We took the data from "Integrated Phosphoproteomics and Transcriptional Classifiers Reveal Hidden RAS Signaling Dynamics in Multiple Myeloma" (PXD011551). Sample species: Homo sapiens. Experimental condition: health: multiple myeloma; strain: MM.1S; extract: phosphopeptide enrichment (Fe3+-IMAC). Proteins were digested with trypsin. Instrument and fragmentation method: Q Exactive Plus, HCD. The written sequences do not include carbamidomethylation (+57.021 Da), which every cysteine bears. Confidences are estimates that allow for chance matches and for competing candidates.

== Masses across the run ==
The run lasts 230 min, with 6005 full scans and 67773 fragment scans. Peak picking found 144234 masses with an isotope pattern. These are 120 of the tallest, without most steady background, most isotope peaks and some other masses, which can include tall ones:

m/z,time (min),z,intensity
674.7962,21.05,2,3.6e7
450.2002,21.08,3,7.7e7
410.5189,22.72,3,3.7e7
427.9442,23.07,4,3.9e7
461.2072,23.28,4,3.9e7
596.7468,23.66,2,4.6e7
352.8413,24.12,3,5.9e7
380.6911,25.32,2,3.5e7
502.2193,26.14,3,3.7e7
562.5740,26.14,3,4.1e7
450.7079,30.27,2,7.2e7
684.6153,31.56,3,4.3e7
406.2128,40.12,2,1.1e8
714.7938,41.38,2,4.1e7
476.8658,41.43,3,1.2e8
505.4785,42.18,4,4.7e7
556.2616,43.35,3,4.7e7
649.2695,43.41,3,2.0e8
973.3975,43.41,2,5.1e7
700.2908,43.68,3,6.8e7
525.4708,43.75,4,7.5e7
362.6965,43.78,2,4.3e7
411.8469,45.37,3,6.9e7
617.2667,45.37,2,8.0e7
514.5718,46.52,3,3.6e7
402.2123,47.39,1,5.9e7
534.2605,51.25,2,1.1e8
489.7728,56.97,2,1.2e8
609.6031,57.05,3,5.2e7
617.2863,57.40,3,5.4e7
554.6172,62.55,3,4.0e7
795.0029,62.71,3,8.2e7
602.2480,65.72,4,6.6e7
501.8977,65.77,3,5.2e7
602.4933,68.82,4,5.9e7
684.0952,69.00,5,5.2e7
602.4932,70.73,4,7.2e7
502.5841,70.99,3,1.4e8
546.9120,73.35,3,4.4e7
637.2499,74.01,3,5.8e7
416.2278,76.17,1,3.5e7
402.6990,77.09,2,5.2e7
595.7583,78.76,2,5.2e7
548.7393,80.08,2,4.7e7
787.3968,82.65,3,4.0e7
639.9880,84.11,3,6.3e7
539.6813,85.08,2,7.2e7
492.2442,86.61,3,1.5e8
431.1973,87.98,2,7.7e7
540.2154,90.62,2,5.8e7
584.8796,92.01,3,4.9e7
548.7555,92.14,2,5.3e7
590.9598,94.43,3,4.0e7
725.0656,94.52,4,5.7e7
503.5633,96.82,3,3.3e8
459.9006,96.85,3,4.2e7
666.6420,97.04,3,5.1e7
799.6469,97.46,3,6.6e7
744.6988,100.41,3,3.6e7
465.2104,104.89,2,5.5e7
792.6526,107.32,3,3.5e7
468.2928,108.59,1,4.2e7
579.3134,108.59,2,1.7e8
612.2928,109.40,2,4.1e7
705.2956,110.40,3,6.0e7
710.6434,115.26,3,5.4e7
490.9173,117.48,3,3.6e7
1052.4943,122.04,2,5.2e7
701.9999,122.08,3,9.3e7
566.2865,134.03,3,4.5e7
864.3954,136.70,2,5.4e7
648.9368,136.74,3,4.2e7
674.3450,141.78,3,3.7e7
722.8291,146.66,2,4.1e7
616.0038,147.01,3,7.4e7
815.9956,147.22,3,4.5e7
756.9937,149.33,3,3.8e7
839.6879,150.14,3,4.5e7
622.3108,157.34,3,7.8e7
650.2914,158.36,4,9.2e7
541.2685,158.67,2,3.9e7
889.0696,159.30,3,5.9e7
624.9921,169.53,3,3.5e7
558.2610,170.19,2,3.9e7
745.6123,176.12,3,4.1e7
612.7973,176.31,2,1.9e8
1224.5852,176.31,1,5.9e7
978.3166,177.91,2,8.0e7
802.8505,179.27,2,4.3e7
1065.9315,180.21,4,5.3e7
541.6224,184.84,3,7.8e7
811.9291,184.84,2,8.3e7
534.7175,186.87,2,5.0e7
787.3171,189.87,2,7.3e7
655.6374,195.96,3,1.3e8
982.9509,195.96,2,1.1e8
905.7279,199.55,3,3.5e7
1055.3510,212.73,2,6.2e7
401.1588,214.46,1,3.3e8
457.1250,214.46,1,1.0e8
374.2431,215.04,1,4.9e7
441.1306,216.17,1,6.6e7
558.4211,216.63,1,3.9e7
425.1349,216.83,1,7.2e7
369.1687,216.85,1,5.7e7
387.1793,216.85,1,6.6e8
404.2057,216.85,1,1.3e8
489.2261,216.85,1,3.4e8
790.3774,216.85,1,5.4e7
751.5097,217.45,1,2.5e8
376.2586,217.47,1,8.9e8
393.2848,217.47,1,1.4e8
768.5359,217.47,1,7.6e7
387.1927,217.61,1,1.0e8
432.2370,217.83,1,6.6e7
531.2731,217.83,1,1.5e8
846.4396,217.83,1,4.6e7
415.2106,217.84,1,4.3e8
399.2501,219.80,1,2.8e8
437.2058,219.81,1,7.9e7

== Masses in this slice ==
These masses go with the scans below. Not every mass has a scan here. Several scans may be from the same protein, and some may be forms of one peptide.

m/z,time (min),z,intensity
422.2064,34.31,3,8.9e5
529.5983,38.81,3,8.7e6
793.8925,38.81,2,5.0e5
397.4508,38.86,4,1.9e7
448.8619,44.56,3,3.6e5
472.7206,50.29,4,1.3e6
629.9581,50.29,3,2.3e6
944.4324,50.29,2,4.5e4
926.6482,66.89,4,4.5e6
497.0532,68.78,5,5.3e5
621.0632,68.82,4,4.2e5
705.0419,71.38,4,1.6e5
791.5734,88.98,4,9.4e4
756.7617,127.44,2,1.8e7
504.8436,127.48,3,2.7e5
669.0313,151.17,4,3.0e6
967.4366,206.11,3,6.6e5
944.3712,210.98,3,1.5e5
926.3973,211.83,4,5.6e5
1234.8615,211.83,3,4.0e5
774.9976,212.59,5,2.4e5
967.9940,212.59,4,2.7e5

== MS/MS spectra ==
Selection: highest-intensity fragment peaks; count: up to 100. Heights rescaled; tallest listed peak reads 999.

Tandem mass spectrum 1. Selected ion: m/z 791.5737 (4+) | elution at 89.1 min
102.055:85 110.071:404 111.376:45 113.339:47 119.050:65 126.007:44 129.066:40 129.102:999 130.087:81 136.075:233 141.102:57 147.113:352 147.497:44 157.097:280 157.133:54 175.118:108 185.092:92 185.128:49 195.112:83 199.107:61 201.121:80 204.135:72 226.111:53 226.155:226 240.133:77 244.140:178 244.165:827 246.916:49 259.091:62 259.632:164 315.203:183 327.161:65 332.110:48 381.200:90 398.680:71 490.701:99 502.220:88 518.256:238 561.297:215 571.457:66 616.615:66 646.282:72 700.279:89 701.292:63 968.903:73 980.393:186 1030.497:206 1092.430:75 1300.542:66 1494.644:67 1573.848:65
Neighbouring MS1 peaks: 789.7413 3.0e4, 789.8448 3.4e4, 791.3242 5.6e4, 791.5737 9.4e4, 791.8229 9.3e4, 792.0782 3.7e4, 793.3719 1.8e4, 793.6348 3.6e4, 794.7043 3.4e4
Assigned peaks: none
Shortlist: unidentified

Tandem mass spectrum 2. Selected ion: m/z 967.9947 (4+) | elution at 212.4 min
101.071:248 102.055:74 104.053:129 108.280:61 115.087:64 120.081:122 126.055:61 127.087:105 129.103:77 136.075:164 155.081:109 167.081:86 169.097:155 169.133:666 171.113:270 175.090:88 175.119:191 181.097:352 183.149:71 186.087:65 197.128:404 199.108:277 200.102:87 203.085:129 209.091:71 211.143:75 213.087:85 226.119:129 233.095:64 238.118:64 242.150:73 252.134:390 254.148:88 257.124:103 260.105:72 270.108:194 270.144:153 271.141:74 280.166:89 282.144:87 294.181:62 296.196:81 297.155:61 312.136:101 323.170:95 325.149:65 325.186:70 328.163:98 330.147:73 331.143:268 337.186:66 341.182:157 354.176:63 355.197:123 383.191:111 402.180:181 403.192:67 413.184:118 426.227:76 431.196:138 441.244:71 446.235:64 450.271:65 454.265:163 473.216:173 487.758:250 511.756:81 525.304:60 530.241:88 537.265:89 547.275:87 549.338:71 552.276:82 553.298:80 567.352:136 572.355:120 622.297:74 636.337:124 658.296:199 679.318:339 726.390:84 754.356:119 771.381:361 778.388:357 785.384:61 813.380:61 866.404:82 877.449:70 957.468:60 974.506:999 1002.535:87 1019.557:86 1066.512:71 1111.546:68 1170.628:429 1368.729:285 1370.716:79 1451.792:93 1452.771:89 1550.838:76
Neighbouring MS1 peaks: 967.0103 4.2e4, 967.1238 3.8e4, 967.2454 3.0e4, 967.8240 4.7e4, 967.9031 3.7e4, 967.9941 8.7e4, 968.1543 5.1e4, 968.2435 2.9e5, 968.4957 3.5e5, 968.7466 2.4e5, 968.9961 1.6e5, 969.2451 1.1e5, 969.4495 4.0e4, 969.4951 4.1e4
Assigned peaks:
ion	m/z
y1	175.12
y5	622.30
y6	679.32
y7	778.39
y8	877.45
y9	974.51
y9++	487.76
y11	1170.63
y12++	636.34
y13	1368.73
b2	203.09
b3	331.14
b4	402.18
b5	473.22
b6	530.24
b7	658.30
b8	771.38
b12	1111.55
y14-H3PO4++	726.39
y15-H3PO4	1550.84
y20-H3PO4++	1002.54
b8-NH3	754.36
a2	175.09
int(AAG)	200.10
int(GLA)	242.15
int(PAT-H2O)	252.13
int(AGQ)	257.12
int(PDG)	270.11
int(PAT)	270.14
int(QAA)	271.14
int(PVP)	294.18
int(VPV)	296.20
int(PTM-H2O)	312.14
int(QAAG)	328.16
int(PTM)	330.15
int(PATA)	341.18
int(PDGL)	383.19
int(PTMT)	431.20
int(PATAL)	454.27
int(PVPVVG)	549.34
int(PDGLAV)	553.30
int(PATALL)	567.35
Imm-Q	101.07
Imm-M	104.05
Shortlist:
1. AMQAAGQIPATALLPTMTPDGLAVT[+79.9663]PTPVPVVGSQMTR (prob. 70%)
2. AMQAAGQIPAT[+79.9663]ALLPTMTPDGLAVTPTPVPVVGSQMTR (prob. 20%)
The site of the modification is ambiguous.

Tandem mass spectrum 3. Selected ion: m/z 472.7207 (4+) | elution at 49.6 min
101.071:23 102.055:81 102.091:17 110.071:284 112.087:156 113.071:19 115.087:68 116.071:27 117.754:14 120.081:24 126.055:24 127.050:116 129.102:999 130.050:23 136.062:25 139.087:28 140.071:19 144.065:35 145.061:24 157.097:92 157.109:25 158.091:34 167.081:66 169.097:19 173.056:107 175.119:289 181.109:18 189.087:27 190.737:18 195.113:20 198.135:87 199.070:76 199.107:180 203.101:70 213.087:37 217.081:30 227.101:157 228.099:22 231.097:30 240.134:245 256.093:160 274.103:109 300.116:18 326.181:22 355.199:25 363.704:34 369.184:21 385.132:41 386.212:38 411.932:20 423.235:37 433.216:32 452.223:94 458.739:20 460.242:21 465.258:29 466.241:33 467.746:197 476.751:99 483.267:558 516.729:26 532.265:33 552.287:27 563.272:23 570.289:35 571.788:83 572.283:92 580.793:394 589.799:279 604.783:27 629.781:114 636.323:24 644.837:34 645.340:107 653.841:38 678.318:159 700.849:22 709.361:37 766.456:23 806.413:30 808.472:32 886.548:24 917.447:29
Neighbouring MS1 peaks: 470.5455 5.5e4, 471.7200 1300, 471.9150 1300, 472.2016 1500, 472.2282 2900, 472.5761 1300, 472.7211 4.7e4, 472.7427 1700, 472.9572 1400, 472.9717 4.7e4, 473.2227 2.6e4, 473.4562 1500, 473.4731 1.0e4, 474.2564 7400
Assigned peaks:
ion	m/z
y1	175.12
y3	386.21
y4	483.27
y8++	516.73
y10++	629.78
b2	157.10
y1-H2O	157.11
y1-NH3	158.09
y3-NH3	369.18
y4-H2O	465.26
y4-NH3	466.24
y5-H3PO4	552.29
y8-H3PO4++	467.75
y9-H3PO4++	532.27
y10-H3PO4++	580.79
y11-H3PO4++	644.84
b2-H2O	139.09
a2	129.10
int(GD-CO)	145.06
int(GD)	173.06
int(DT-CO)	189.09
int(PP)	195.11
int(DT-H2O)	199.07
int(PE-CO)	199.11
int(TE-CO)	203.10
int(TE-H2O)	213.09
int(DT)	217.08
int(PE)	227.10
int(TE)	231.10
int(GDT-H2O)	256.09
int(GDT)	274.10
int(EKP)	355.20
Imm-E	102.06
Imm-R-NH3	112.09
Shortlist:
1. VGDTEKPEPERS[+79.9663]PPNR (prob. 99%)

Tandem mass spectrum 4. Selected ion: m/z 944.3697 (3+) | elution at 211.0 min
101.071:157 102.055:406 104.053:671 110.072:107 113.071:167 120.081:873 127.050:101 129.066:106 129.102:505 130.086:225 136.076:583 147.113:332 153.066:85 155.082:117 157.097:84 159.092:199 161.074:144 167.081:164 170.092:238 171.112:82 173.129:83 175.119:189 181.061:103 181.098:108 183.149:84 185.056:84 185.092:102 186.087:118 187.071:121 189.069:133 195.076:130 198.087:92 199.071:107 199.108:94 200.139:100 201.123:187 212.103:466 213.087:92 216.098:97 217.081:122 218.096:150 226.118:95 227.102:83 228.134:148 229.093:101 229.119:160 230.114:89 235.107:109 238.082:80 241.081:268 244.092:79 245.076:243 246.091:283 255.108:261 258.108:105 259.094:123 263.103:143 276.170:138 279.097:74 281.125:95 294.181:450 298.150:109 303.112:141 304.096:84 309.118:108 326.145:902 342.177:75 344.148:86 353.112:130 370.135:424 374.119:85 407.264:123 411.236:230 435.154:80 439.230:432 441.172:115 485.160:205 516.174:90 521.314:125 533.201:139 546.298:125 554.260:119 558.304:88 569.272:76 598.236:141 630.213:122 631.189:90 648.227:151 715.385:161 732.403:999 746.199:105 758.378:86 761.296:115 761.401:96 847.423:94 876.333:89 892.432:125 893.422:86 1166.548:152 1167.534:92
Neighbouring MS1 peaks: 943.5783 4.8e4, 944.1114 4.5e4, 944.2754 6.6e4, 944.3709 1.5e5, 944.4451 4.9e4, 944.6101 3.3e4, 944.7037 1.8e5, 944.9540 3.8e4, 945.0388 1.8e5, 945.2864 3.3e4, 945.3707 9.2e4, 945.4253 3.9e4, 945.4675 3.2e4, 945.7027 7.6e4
Assigned peaks:
ion	m/z
y1	147.11
y2	294.18
y3	407.26
y4	521.31
y6	732.40
y7	847.42
y10	1166.55
b2	279.10
b6	746.20
y1-H2O	129.10
y1-NH3	130.09
y2-H2O	276.17
y6-NH3	715.39
b5-H3PO4	533.20
b6-H3PO4	648.23
b8-H3PO4	876.33
int(GMN)	303.11
int(MGD)	304.10
int(PNN)	326.15
int(NNI)	342.18
int(DEE)	374.12
int(PNNI)	439.23
int(DPNN)	441.17
Imm-Q	101.07
Imm-E	102.06
Imm-M	104.05
Imm-F	120.08
Imm-Y	136.08
Shortlist:
1. YDS[+79.9663]GQDLDEEGMNMGDFDPNNIFK (prob. 99%)

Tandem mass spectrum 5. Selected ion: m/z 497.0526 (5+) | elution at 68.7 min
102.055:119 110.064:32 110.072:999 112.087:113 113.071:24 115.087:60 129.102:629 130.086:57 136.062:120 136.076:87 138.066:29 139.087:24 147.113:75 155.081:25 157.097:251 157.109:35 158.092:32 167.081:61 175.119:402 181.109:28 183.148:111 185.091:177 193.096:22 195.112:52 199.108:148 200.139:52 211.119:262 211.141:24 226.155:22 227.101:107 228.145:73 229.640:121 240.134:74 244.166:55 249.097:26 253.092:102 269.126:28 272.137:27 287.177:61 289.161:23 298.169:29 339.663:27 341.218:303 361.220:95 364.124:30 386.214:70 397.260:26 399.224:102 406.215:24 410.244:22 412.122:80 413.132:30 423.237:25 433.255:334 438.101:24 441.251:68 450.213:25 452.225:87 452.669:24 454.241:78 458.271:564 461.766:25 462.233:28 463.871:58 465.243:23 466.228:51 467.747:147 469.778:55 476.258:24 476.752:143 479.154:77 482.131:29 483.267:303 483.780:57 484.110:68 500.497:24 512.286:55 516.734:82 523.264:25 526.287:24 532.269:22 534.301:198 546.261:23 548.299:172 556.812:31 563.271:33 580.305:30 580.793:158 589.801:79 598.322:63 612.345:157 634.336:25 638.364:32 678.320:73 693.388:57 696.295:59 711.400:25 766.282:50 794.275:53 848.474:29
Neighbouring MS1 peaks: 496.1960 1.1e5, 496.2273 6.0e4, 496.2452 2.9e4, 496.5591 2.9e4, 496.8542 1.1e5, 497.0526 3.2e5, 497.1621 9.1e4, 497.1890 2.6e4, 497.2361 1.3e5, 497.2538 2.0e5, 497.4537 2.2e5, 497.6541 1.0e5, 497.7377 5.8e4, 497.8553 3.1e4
Against scan 3, the neutral mass is about 593.37 Da heavier. Shared peaks include that scan's y1, y3, y4 and y8++.
Assigned peaks:
ion	m/z
y1	175.12
y2	289.16
y3	386.21
y4	483.27
y8++	516.73
b2	228.15
b8++	433.26
b9++	483.78
b10++	548.30
b11++	612.35
y1-H2O	157.11
y1-NH3	158.09
y2-NH3	272.14
y8-H3PO4++	467.75
y9-H3PO4++	532.27
y10-H3PO4++	580.79
b2-NH3	211.12
b8-NH3	848.47
int(PLRVGD)	638.36
Imm-E	102.06
Imm-R-NH3	112.09
Shortlist:
1. ARPLRVGDTEKPEPERS[+79.9663]PPNR (prob. 99%)

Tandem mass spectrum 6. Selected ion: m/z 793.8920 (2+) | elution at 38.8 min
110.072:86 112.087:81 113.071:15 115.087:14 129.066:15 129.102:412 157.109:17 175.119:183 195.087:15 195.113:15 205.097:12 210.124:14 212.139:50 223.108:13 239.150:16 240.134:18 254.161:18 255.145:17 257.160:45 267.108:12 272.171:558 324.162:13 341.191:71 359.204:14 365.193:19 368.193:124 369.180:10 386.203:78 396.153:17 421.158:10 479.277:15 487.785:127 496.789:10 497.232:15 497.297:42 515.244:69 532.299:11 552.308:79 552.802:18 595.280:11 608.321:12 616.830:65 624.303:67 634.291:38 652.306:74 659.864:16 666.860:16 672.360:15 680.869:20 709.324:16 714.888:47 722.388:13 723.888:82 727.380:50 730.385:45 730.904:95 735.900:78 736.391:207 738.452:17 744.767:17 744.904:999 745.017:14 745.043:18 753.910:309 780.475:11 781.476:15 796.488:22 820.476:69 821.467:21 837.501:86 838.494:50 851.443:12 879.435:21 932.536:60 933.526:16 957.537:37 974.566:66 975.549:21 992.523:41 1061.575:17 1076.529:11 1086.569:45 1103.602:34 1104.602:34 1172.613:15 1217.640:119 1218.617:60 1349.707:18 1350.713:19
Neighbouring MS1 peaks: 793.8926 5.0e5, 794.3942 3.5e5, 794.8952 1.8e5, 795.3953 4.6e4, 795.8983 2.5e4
Assigned peaks:
ion	m/z
y1	175.12
y2	272.17
b2	129.07
b3	257.16
b4	386.20
b5	515.24
b6	652.31
b7	709.32
b9	879.44
b10	992.52
y1-H2O	157.11
y2-H2O	254.16
y2-NH3	255.15
y3-H3PO4	341.19
y3-H2O	421.16
y4-H3PO4	497.30
y7-H3PO4	780.48
y8-H3PO4	837.50
y9-H3PO4	974.57
y9-H3PO4++	487.79
y10-H3PO4	1103.60
y10-H3PO4++	552.31
y11-H3PO4++	616.83
y12-H3PO4++	680.87
b3-H2O	239.15
b3-NH3	240.13
b4-H2O	368.19
b4-NH3	369.18
b5-H2O	497.23
b6-H2O	634.29
b12-H3PO4	1217.64
prec-H3PO4++	744.90
int(HG)	195.09
int(EH)	267.11
int(HGGL)	365.19
int(EEH)	396.15
Imm-H	110.07
Imm-R-NH3	112.09
y10-H3PO4 isotope	1104.60
Shortlist:
1. GAKEEHGGLIRS[+79.9663]PR (prob. 99%)

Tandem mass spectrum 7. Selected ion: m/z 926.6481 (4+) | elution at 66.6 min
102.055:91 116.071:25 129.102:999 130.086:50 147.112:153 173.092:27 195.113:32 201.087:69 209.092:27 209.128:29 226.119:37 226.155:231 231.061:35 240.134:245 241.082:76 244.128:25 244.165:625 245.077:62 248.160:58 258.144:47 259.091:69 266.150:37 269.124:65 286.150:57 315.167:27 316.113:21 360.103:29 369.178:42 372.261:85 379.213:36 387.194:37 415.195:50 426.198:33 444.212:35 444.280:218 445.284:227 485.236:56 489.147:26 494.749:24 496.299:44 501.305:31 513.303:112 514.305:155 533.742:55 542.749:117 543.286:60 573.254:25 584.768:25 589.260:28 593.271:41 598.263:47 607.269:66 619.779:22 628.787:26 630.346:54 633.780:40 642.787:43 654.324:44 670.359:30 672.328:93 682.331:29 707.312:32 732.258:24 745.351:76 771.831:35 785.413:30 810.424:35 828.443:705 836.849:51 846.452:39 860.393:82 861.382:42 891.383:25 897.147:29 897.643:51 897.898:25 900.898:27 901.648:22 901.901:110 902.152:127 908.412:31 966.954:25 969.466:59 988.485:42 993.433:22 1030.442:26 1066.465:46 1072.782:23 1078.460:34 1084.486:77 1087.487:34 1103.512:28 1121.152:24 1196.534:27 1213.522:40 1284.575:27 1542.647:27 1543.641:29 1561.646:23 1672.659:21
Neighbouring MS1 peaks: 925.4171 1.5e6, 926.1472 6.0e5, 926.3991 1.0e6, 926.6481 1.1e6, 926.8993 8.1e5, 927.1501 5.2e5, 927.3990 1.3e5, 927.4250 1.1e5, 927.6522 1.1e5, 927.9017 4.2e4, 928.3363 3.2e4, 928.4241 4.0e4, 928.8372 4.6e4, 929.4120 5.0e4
Assigned peaks:
ion	m/z
y1	147.11
y4	444.28
y8	988.49
y8++	494.75
y9	1103.51
y1-H2O	129.10
y1-NH3	130.09
prec-H3PO4++++	902.15
Imm-E	102.06
Shortlist:
1. SFPGS[+79.9663]GDSPLEDDEVGYSHPRYKDTPWCSPIK (prob. 25%)

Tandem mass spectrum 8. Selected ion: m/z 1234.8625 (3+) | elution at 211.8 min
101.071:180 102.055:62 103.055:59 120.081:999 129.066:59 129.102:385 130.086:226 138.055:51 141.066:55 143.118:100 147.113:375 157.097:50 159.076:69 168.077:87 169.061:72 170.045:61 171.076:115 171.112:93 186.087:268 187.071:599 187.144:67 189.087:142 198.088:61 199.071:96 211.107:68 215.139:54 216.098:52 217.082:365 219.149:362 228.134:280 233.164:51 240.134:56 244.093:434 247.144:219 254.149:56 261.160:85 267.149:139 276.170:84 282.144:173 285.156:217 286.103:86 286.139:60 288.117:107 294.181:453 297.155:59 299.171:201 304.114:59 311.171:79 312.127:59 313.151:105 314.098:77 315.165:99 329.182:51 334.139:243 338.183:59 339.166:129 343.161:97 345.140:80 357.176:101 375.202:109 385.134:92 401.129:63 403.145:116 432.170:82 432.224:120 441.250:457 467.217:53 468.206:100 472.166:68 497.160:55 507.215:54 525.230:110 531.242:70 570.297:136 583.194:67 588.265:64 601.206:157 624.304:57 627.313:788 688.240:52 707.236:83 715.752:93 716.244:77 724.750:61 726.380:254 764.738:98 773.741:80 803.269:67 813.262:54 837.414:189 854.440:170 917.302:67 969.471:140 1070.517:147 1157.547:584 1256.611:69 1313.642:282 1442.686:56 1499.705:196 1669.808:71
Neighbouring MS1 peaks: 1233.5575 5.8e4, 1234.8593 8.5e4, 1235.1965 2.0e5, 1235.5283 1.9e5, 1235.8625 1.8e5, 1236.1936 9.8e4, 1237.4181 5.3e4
Assigned peaks:
ion	m/z
y1	147.11
y2	294.18
y3	441.25
y4	570.30
y5	627.31
y6	726.38
y7	854.44
y8	969.47
y9	1070.52
y10	1157.55
y11	1256.61
y12	1313.64
y13	1442.69
y14	1499.71
y16	1669.81
b2	217.08
b3	288.12
b4	403.15
y1-H2O	129.10
y1-NH3	130.09
y2-H2O	276.17
y7-NH3	837.41
b2-H2O	199.07
b4-H2O	385.13
b5-H3PO4	472.17
b6-H3PO4	601.21
b7-H3PO4	688.24
b8-H3PO4	803.27
b9-H3PO4	917.30
a2	189.09
int(GL-CO)	143.12
int(GV)	157.10
int(DA-CO)	159.08
int(GL)	171.11
int(QG)	186.09
int(DA)	187.07
int(TI-CO)	187.14
int(NT-H2O)	198.09
int(TI)	215.14
int(NT)	216.10
int(FV-CO)	219.15
int(VQ)	228.13
int(IF-CO)	233.16
int(DQ)	244.09
int(FV)	247.14
int(IF)	261.16
int(VQG)	285.16
int(STD-H2O)	286.10
int(EGV)	286.14
int(QGL)	299.17
int(STD)	304.11
int(NTI-H2O)	311.17
int(NTI)	329.18
int(GEF)	334.14
int(DQV)	343.16
int(TDQ)	345.14
int(GLGE)	357.18
int(FVQ)	375.20
int(STDQ)	432.17
int(FVQG)	432.22
Imm-Q	101.07
Imm-E	102.06
Imm-F	120.08
Shortlist:
1. TDADS[+79.9663]ESDNSDNNTIFVQGLGEGVSTDQVGEFFK (prob. 35%)
2. TDADSESDNS[+79.9663]DNNTIFVQGLGEGVSTDQVGEFFK (prob. 30%)
3. TDADSES[+79.9663]DNSDNNTIFVQGLGEGVSTDQVGEFFK (prob. 25%)
4. TDADSESDNSDNNT[+79.9663]IFVQGLGEGVSTDQVGEFFK (prob. 10%)
The site of the modification is ambiguous.

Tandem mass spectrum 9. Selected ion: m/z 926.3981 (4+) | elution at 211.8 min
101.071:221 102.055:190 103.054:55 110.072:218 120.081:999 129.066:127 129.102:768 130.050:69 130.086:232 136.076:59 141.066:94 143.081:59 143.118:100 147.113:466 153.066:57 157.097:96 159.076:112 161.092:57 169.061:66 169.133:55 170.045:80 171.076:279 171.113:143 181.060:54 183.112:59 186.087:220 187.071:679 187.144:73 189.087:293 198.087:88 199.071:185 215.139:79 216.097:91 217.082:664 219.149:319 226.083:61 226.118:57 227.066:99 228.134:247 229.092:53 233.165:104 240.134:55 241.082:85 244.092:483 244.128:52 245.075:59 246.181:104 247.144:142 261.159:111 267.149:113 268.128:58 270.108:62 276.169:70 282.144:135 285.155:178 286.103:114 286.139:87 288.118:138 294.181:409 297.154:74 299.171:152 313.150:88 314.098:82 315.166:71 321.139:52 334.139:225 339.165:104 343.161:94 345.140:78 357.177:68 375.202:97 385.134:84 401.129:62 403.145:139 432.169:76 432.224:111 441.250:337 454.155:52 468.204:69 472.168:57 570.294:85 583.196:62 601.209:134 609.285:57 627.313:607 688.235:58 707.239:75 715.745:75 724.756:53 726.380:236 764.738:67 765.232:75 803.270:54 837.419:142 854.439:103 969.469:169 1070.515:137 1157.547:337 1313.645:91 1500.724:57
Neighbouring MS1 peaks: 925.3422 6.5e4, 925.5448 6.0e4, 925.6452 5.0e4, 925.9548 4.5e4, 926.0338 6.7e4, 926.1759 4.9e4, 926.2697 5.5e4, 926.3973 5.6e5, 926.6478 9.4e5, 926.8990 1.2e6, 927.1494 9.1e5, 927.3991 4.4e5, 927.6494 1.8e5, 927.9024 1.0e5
Assigned peaks:
ion	m/z
y1	147.11
y2	294.18
y3	441.25
y4	570.29
y5	627.31
y6	726.38
y7	854.44
y8	969.47
y9	1070.52
y10	1157.55
y12	1313.65
b2	217.08
b3	288.12
b4	403.15
y1-H2O	129.10
y1-NH3	130.09
y2-H2O	276.17
y7-NH3	837.42
b2-H2O	199.07
b3-H2O	270.11
b4-H2O	385.13
b5-H2O	472.17
b6-H2O	601.21
b7-H2O	688.24
b8-H2O	803.27
a2	189.09
int(GL-CO)	143.12
int(GV)	157.10
int(DA-CO)	159.08
int(GL)	171.11
int(QG)	186.09
int(DA)	187.07
int(TI-CO)	187.14
int(NT-H2O)	198.09
int(TI)	215.14
int(NT)	216.10
int(FV-CO)	219.15
int(GVS-H2O)	226.12
int(VQ)	228.13
int(NN)	229.09
int(IF-CO)	233.17
int(DQ)	244.09
int(GVS)	244.13
int(FV)	247.14
int(IF)	261.16
int(EGV-H2O)	268.13
int(VQG)	285.16
int(EGV)	286.14
int(QGL)	299.17
int(GEF)	334.14
int(DQV)	343.16
int(TDQ)	345.14
int(GLGE)	357.18
int(FVQ)	375.20
int(STDQ)	432.17
int(FVQG)	432.22
Imm-Q	101.07
Imm-E	102.06
Imm-F	120.08
Shortlist:
1. TDADSESDNS[+79.9663]DNNTIFVQGLGEGVSTDQVGEFFK (prob. 35%)
2. TDADSES[+79.9663]DNSDNNTIFVQGLGEGVSTDQVGEFFK (prob. 20%)
3. TDADS[+79.9663]ESDNSDNNTIFVQGLGEGVSTDQVGEFFK (prob. 20%)
4. TDADSESDNSDNNT[+79.9663]IFVQGLGEGVSTDQVGEFFK (prob. 15%)
The site of the modification is ambiguous.

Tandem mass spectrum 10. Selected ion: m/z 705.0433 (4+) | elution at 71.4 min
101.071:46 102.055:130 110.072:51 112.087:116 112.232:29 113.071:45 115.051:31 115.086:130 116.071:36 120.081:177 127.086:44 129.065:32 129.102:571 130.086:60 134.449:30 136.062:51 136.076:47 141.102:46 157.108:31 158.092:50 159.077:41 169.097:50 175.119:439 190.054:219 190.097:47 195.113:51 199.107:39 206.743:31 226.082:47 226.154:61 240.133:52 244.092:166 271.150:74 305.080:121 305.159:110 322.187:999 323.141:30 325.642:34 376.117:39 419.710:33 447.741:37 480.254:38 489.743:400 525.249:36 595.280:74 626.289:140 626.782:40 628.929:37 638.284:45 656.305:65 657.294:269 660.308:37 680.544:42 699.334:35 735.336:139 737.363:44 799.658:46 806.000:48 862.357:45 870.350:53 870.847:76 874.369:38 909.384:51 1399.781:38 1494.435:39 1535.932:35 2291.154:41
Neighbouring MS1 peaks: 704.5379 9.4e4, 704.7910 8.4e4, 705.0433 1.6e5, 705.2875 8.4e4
Assigned peaks:
ion	m/z
y1	175.12
y2	322.19
y6	638.28
y7	735.34
y9++	489.74
y12++	660.31
b2	271.15
y1-H2O	157.11
y1-NH3	158.09
y2-NH3	305.16
b14-H3PO4++	870.35
int(EPRP)	480.25
int(PRPED)	595.28
Imm-Q	101.07
Imm-E	102.06
Imm-R-NH3	112.09
Imm-F	120.08
b14-H3PO4++ isotope	870.85
Shortlist:
1. RNS[+79.9663]CNQCNEPRPEDSRPSGGDFR with an M+2 precursor (prob. 90%)

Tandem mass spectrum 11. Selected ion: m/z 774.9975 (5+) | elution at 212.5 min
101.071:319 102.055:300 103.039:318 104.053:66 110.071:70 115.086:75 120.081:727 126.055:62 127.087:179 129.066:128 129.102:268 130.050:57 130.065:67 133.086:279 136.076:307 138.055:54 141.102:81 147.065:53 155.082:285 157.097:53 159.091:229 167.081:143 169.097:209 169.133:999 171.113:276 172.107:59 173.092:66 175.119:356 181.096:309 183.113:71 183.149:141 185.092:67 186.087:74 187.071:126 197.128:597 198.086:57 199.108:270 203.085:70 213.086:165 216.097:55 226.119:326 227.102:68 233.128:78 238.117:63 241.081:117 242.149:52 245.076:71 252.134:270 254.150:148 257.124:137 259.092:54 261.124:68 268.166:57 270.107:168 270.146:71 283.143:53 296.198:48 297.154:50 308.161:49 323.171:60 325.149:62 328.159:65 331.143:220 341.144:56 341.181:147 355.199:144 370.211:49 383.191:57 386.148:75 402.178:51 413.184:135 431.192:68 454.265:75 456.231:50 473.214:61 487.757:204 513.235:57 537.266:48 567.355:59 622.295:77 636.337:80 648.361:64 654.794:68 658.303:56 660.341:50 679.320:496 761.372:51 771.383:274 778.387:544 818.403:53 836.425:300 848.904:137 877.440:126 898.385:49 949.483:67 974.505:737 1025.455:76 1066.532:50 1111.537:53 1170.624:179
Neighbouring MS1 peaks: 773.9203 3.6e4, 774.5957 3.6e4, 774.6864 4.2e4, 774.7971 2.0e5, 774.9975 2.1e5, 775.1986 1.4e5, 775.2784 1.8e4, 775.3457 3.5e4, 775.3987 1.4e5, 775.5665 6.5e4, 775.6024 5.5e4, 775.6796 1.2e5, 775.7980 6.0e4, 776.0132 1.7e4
Assigned peaks:
ion	m/z
y1	175.12
y5	622.30
y6	679.32
y7	778.39
y8	877.44
y9	974.51
y9++	487.76
y11	1170.62
y12++	636.34
b2	203.09
b3	331.14
b4	402.18
b5	473.21
b7	658.30
b8	771.38
b12	1111.54
y7-NH3	761.37
int(GLA)	242.15
int(PAT-H2O)	252.13
int(AGQ)	257.12
int(PDG)	270.11
int(PAT)	270.15
int(VPV)	296.20
int(QAAG)	328.16
int(PATA)	341.18
int(PDGL)	383.19
int(PATAL)	454.27
Imm-Q	101.07
Imm-M	104.05
Shortlist:
1. AMQAAGQIPATALLPTMT[+79.9663]PDGLAVTPTPVPVVGSQMTR with an M+2 precursor (prob. 35%)
2. AMQAAGQIPATALLPTMTPDGLAVT[+79.9663]PTPVPVVGSQMTR with an M+2 precursor (prob. 25%)
3. AMQAAGQIPAT[+79.9663]ALLPTMTPDGLAVTPTPVPVVGSQMTR with an M+2 precursor (prob. 20%)
4. AMQAAGQIPATALLPT[+79.9663]MTPDGLAVTPTPVPVVGSQMTR with an M+2 precursor (prob. 10%)
The site of the modification is ambiguous.

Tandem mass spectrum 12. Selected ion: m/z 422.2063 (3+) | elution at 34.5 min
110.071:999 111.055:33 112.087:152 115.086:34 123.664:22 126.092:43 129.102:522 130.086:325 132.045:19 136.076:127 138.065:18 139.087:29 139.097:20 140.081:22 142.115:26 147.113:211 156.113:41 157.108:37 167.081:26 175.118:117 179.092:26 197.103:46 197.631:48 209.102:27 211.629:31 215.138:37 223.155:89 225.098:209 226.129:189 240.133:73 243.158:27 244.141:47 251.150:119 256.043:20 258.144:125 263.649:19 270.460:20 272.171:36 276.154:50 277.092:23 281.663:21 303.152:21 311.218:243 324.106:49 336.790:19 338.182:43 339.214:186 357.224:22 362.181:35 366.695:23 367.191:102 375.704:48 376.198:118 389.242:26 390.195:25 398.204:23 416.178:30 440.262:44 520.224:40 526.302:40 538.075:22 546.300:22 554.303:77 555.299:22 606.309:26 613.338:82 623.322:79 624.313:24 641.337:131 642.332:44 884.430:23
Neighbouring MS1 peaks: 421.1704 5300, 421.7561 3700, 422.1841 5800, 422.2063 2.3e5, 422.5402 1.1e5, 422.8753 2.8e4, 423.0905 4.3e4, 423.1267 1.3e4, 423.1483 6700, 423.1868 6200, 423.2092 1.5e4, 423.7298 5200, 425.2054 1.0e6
Assigned peaks:
ion	m/z
y1	147.11
y2	276.15
y3	389.24
y4	526.30
y4++	263.65
y5	613.34
b2	324.11
y1-H2O	129.10
y1-NH3	130.09
y2-H2O	258.14
b2-H3PO4	226.13
b3-H3PO4	339.21
b4-H3PO4	440.26
b4-H2O	520.22
b5-H3PO4	554.30
b6-H3PO4	641.34
int(SH-CO)	197.10
int(LT)	215.14
int(HL-CO)	223.16
int(SH)	225.10
int(HL)	251.15
int(SHL)	338.18
Imm-H	110.07
Imm-R-NH3	112.09
Shortlist:
1. RS[+79.9663]LTNSHLEK (prob. 70%)
2. RSLT[+79.9663]NSHLEK (prob. 30%)
The site of the modification is ambiguous.

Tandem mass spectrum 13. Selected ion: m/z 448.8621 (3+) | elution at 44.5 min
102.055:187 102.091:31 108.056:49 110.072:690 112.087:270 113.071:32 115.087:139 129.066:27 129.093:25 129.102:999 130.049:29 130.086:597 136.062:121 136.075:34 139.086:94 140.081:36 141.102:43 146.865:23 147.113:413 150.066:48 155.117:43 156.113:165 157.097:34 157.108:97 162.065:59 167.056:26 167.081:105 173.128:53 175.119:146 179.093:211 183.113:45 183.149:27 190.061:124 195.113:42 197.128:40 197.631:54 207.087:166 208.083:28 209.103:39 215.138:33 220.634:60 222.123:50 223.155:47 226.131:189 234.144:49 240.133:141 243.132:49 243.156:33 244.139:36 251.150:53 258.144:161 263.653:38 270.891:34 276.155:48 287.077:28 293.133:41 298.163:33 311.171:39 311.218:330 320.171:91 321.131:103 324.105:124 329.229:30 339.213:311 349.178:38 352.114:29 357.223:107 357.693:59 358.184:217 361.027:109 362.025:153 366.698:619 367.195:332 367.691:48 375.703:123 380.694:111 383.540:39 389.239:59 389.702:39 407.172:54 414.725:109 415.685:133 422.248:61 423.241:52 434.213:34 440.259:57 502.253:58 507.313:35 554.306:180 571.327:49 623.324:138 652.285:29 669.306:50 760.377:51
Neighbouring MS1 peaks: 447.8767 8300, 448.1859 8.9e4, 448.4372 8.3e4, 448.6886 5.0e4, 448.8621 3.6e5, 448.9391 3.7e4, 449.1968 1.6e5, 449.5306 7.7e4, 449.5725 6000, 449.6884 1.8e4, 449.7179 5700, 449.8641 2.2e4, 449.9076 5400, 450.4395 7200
Assigned peaks:
ion	m/z
y1	147.11
y2	276.16
y3	389.24
y4++	263.65
b2	244.14
b3	357.22
b5	652.29
y1-H2O	129.10
y1-NH3	130.09
y2-H2O	258.14
y5-H3PO4++	298.16
b2-H2O	226.13
b3-H2O	339.21
b4-H3PO4	440.26
b4-H3PO4++	220.63
b5-H3PO4	554.31
a3	329.23
Imm-E	102.06
Imm-H	110.07
Imm-R-NH3	112.09
Shortlist:
1. RSLT[+79.9663]NS[+79.9663]HLEK (prob. 65%)
2. RS[+79.9663]LTNS[+79.9663]HLEK (prob. 30%)
The site of the modification is ambiguous.

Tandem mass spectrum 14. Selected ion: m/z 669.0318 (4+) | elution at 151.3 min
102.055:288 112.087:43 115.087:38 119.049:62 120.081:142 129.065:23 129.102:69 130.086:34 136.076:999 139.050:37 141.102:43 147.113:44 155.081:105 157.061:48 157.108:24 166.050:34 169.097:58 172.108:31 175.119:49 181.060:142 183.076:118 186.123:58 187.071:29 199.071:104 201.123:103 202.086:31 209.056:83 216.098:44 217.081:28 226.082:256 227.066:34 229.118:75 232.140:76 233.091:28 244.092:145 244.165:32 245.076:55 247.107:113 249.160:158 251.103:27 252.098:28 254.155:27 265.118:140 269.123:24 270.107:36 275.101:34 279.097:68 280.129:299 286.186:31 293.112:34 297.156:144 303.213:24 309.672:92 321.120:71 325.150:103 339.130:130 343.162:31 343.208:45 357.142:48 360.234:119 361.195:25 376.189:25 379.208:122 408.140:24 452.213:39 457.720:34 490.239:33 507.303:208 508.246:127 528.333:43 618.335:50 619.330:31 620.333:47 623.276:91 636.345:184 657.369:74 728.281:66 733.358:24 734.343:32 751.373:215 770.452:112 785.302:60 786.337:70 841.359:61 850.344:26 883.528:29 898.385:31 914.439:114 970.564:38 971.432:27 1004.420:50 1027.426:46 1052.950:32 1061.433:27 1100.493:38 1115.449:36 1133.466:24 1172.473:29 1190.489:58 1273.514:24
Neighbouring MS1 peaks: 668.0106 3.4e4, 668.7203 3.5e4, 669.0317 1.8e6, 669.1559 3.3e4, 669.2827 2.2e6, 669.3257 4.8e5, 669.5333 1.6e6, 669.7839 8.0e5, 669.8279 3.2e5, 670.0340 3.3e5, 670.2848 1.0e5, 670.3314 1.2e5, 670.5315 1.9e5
Assigned peaks:
ion	m/z
y1	147.11
y2	303.21
y3	360.23
y4	507.30
y4++	254.16
y5	636.35
y6	751.37
y6++	376.19
y7	914.44
y7++	457.72
y9	1100.49
b2	244.09
b3	343.16
y1-H2O	129.10
y1-NH3	130.09
y2-NH3	286.19
y3-NH3	343.21
y3-NH3++	172.11
y5-H2O	618.34
y5-H2O++	309.67
y6-H2O	733.36
y6-NH3	734.34
b2-H2O	226.08
b2-NH3	227.07
b3-H2O	325.15
b8-H2O++	508.25
a1	102.06
a2	216.10
int(GE)	187.07
int(VE-CO)	201.12
int(DE-CO)	217.08
int(VE)	229.12
int(DE)	245.08
int(YD-CO)	251.10
int(EY-CO)	265.12
int(EY-H2O)	275.10
int(YD)	279.10
int(EY)	293.11
int(FGR)	361.20
int(EYD)	408.14
int(EFGR)	490.24
Imm-R-NH3	112.09
Imm-F	120.08
Imm-Y	136.08
Shortlist:
1. ENVEYIEREES[+79.9663]DGEYDEFGRK (prob. 50%)
2. ENVEY[+79.9663]IEREESDGEYDEFGRK (prob. 45%)
The site of the modification is ambiguous.

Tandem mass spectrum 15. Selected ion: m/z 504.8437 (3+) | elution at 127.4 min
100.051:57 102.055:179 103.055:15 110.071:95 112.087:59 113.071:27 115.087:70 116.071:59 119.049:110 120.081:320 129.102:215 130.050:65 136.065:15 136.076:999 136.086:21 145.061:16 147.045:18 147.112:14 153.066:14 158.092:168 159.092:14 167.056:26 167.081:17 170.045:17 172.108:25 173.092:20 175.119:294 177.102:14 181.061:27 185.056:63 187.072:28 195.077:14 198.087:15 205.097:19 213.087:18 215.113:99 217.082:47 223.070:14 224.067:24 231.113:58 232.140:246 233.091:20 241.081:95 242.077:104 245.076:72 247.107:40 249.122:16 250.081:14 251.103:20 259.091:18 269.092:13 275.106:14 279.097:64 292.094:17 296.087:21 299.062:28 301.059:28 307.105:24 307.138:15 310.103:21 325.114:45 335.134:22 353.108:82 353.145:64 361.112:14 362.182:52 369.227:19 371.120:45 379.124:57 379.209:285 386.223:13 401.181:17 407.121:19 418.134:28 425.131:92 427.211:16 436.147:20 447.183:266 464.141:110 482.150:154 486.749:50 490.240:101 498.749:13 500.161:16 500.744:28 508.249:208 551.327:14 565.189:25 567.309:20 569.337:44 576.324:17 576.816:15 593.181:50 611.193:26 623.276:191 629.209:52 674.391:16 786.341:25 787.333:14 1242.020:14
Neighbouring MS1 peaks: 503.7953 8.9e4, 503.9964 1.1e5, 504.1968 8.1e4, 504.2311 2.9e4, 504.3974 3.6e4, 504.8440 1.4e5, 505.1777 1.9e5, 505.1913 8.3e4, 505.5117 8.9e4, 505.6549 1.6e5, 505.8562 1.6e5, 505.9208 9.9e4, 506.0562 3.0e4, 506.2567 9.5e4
Assigned peaks:
ion	m/z
y1	175.12
y2	232.14
y3	379.21
y4	508.25
y5	623.28
y6	786.34
b2	259.09
y1-NH3	158.09
y2-NH3	215.11
y3-NH3	362.18
y4-H2O	490.24
b2-H2O	241.08
b5-H3PO4	500.16
b6-H3PO4	629.21
a1	102.06
int(FG-CO)	177.10
int(GE)	187.07
int(FG)	205.10
int(DE-CO)	217.08
int(DE)	245.08
int(YD-CO)	251.10
int(YD)	279.10
Imm-R-NH3	112.09
Imm-F	120.08
Imm-Y	136.08
Shortlist:
1. EES[+79.9663]DGEYDEFGR (prob. 98%)

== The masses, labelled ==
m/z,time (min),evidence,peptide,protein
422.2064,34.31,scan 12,RS[+79.9663]LTNSHLEK (site uncertain),SLC38A1
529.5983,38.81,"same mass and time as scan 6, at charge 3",GAKEEHGGLIRS[+79.9663]PR,U2AF2
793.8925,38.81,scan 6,GAKEEHGGLIRS[+79.9663]PR,U2AF2
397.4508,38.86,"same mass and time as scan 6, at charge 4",GAKEEHGGLIRS[+79.9663]PR,U2AF2
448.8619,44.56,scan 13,RSLT[+79.9663]NS[+79.9663]HLEK (site uncertain),SLC38A1
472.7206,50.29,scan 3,VGDTEKPEPERS[+79.9663]PPNR,C9orf78
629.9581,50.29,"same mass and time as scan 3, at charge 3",VGDTEKPEPERS[+79.9663]PPNR,C9orf78
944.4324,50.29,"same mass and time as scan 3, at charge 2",VGDTEKPEPERS[+79.9663]PPNR,C9orf78
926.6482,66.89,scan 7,SFPGS[+79.9663]GDSPLEDDEVGYSHPRYKDTPWCSPIK (only a guess),-
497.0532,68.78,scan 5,ARPLRVGDTEKPEPERS[+79.9663]PPNR,C9orf78
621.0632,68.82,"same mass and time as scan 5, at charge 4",ARPLRVGDTEKPEPERS[+79.9663]PPNR,C9orf78
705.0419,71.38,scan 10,RNS[+79.9663]CNQCNEPRPEDSRPSGGDFR with an M+2 precursor,TAF15
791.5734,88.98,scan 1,unlabelled,-
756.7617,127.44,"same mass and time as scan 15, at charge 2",EES[+79.9663]DGEYDEFGR,ZRANB2
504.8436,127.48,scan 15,EES[+79.9663]DGEYDEFGR,ZRANB2
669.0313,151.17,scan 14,ENVEYIEREES[+79.9663]DGEYDEFGRK (site uncertain),ZRANB2
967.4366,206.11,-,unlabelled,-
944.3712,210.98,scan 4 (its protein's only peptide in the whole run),YDS[+79.9663]GQDLDEEGMNMGDFDPNNIFK,DNAJC7 (rests on one peptide)
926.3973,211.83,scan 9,TDADSESDNS[+79.9663]DNNTIFVQGLGEGVSTDQVGEFFK (site uncertain),TAF15
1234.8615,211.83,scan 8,TDADS[+79.9663]ESDNSDNNTIFVQGLGEGVSTDQVGEFFK (site uncertain),TAF15
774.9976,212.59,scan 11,AMQAAGQIPATALLPTMT[+79.9663]PDGLAVTPTPVPVVGSQMTR with an M+2 precursor (site uncertain),U2AF2
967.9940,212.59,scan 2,AMQAAGQIPATALLPTMTPDGLAVT[+79.9663]PTPVPVVGSQMTR (site uncertain),U2AF2

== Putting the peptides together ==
- Scans 2, 6 and 11: 2 peptides of Splicing factor U2AF 65 kDa subunit (U2AF2, P26368). These scans cover residues 68-81 and 109-146 of its 475 residues.
- Scans 3 and 5: 2 peptides of Splicing factor C9orf78 (C9orf78, Q9NZ63). These scans cover residues 245-265 of its 289 residues.
- Scans 8, 9 and 10: 2 peptides of TATA-binding protein-associated factor 2N (TAF15, Q92804). These scans cover residues 222-255 and 373-395 of its 592 residues.
- Scans 14 and 15: 2 peptides of Zinc finger Ran-binding domain-containing protein 2 (ZRANB2, O95218). These scans cover residues 110-130 of its 330 residues.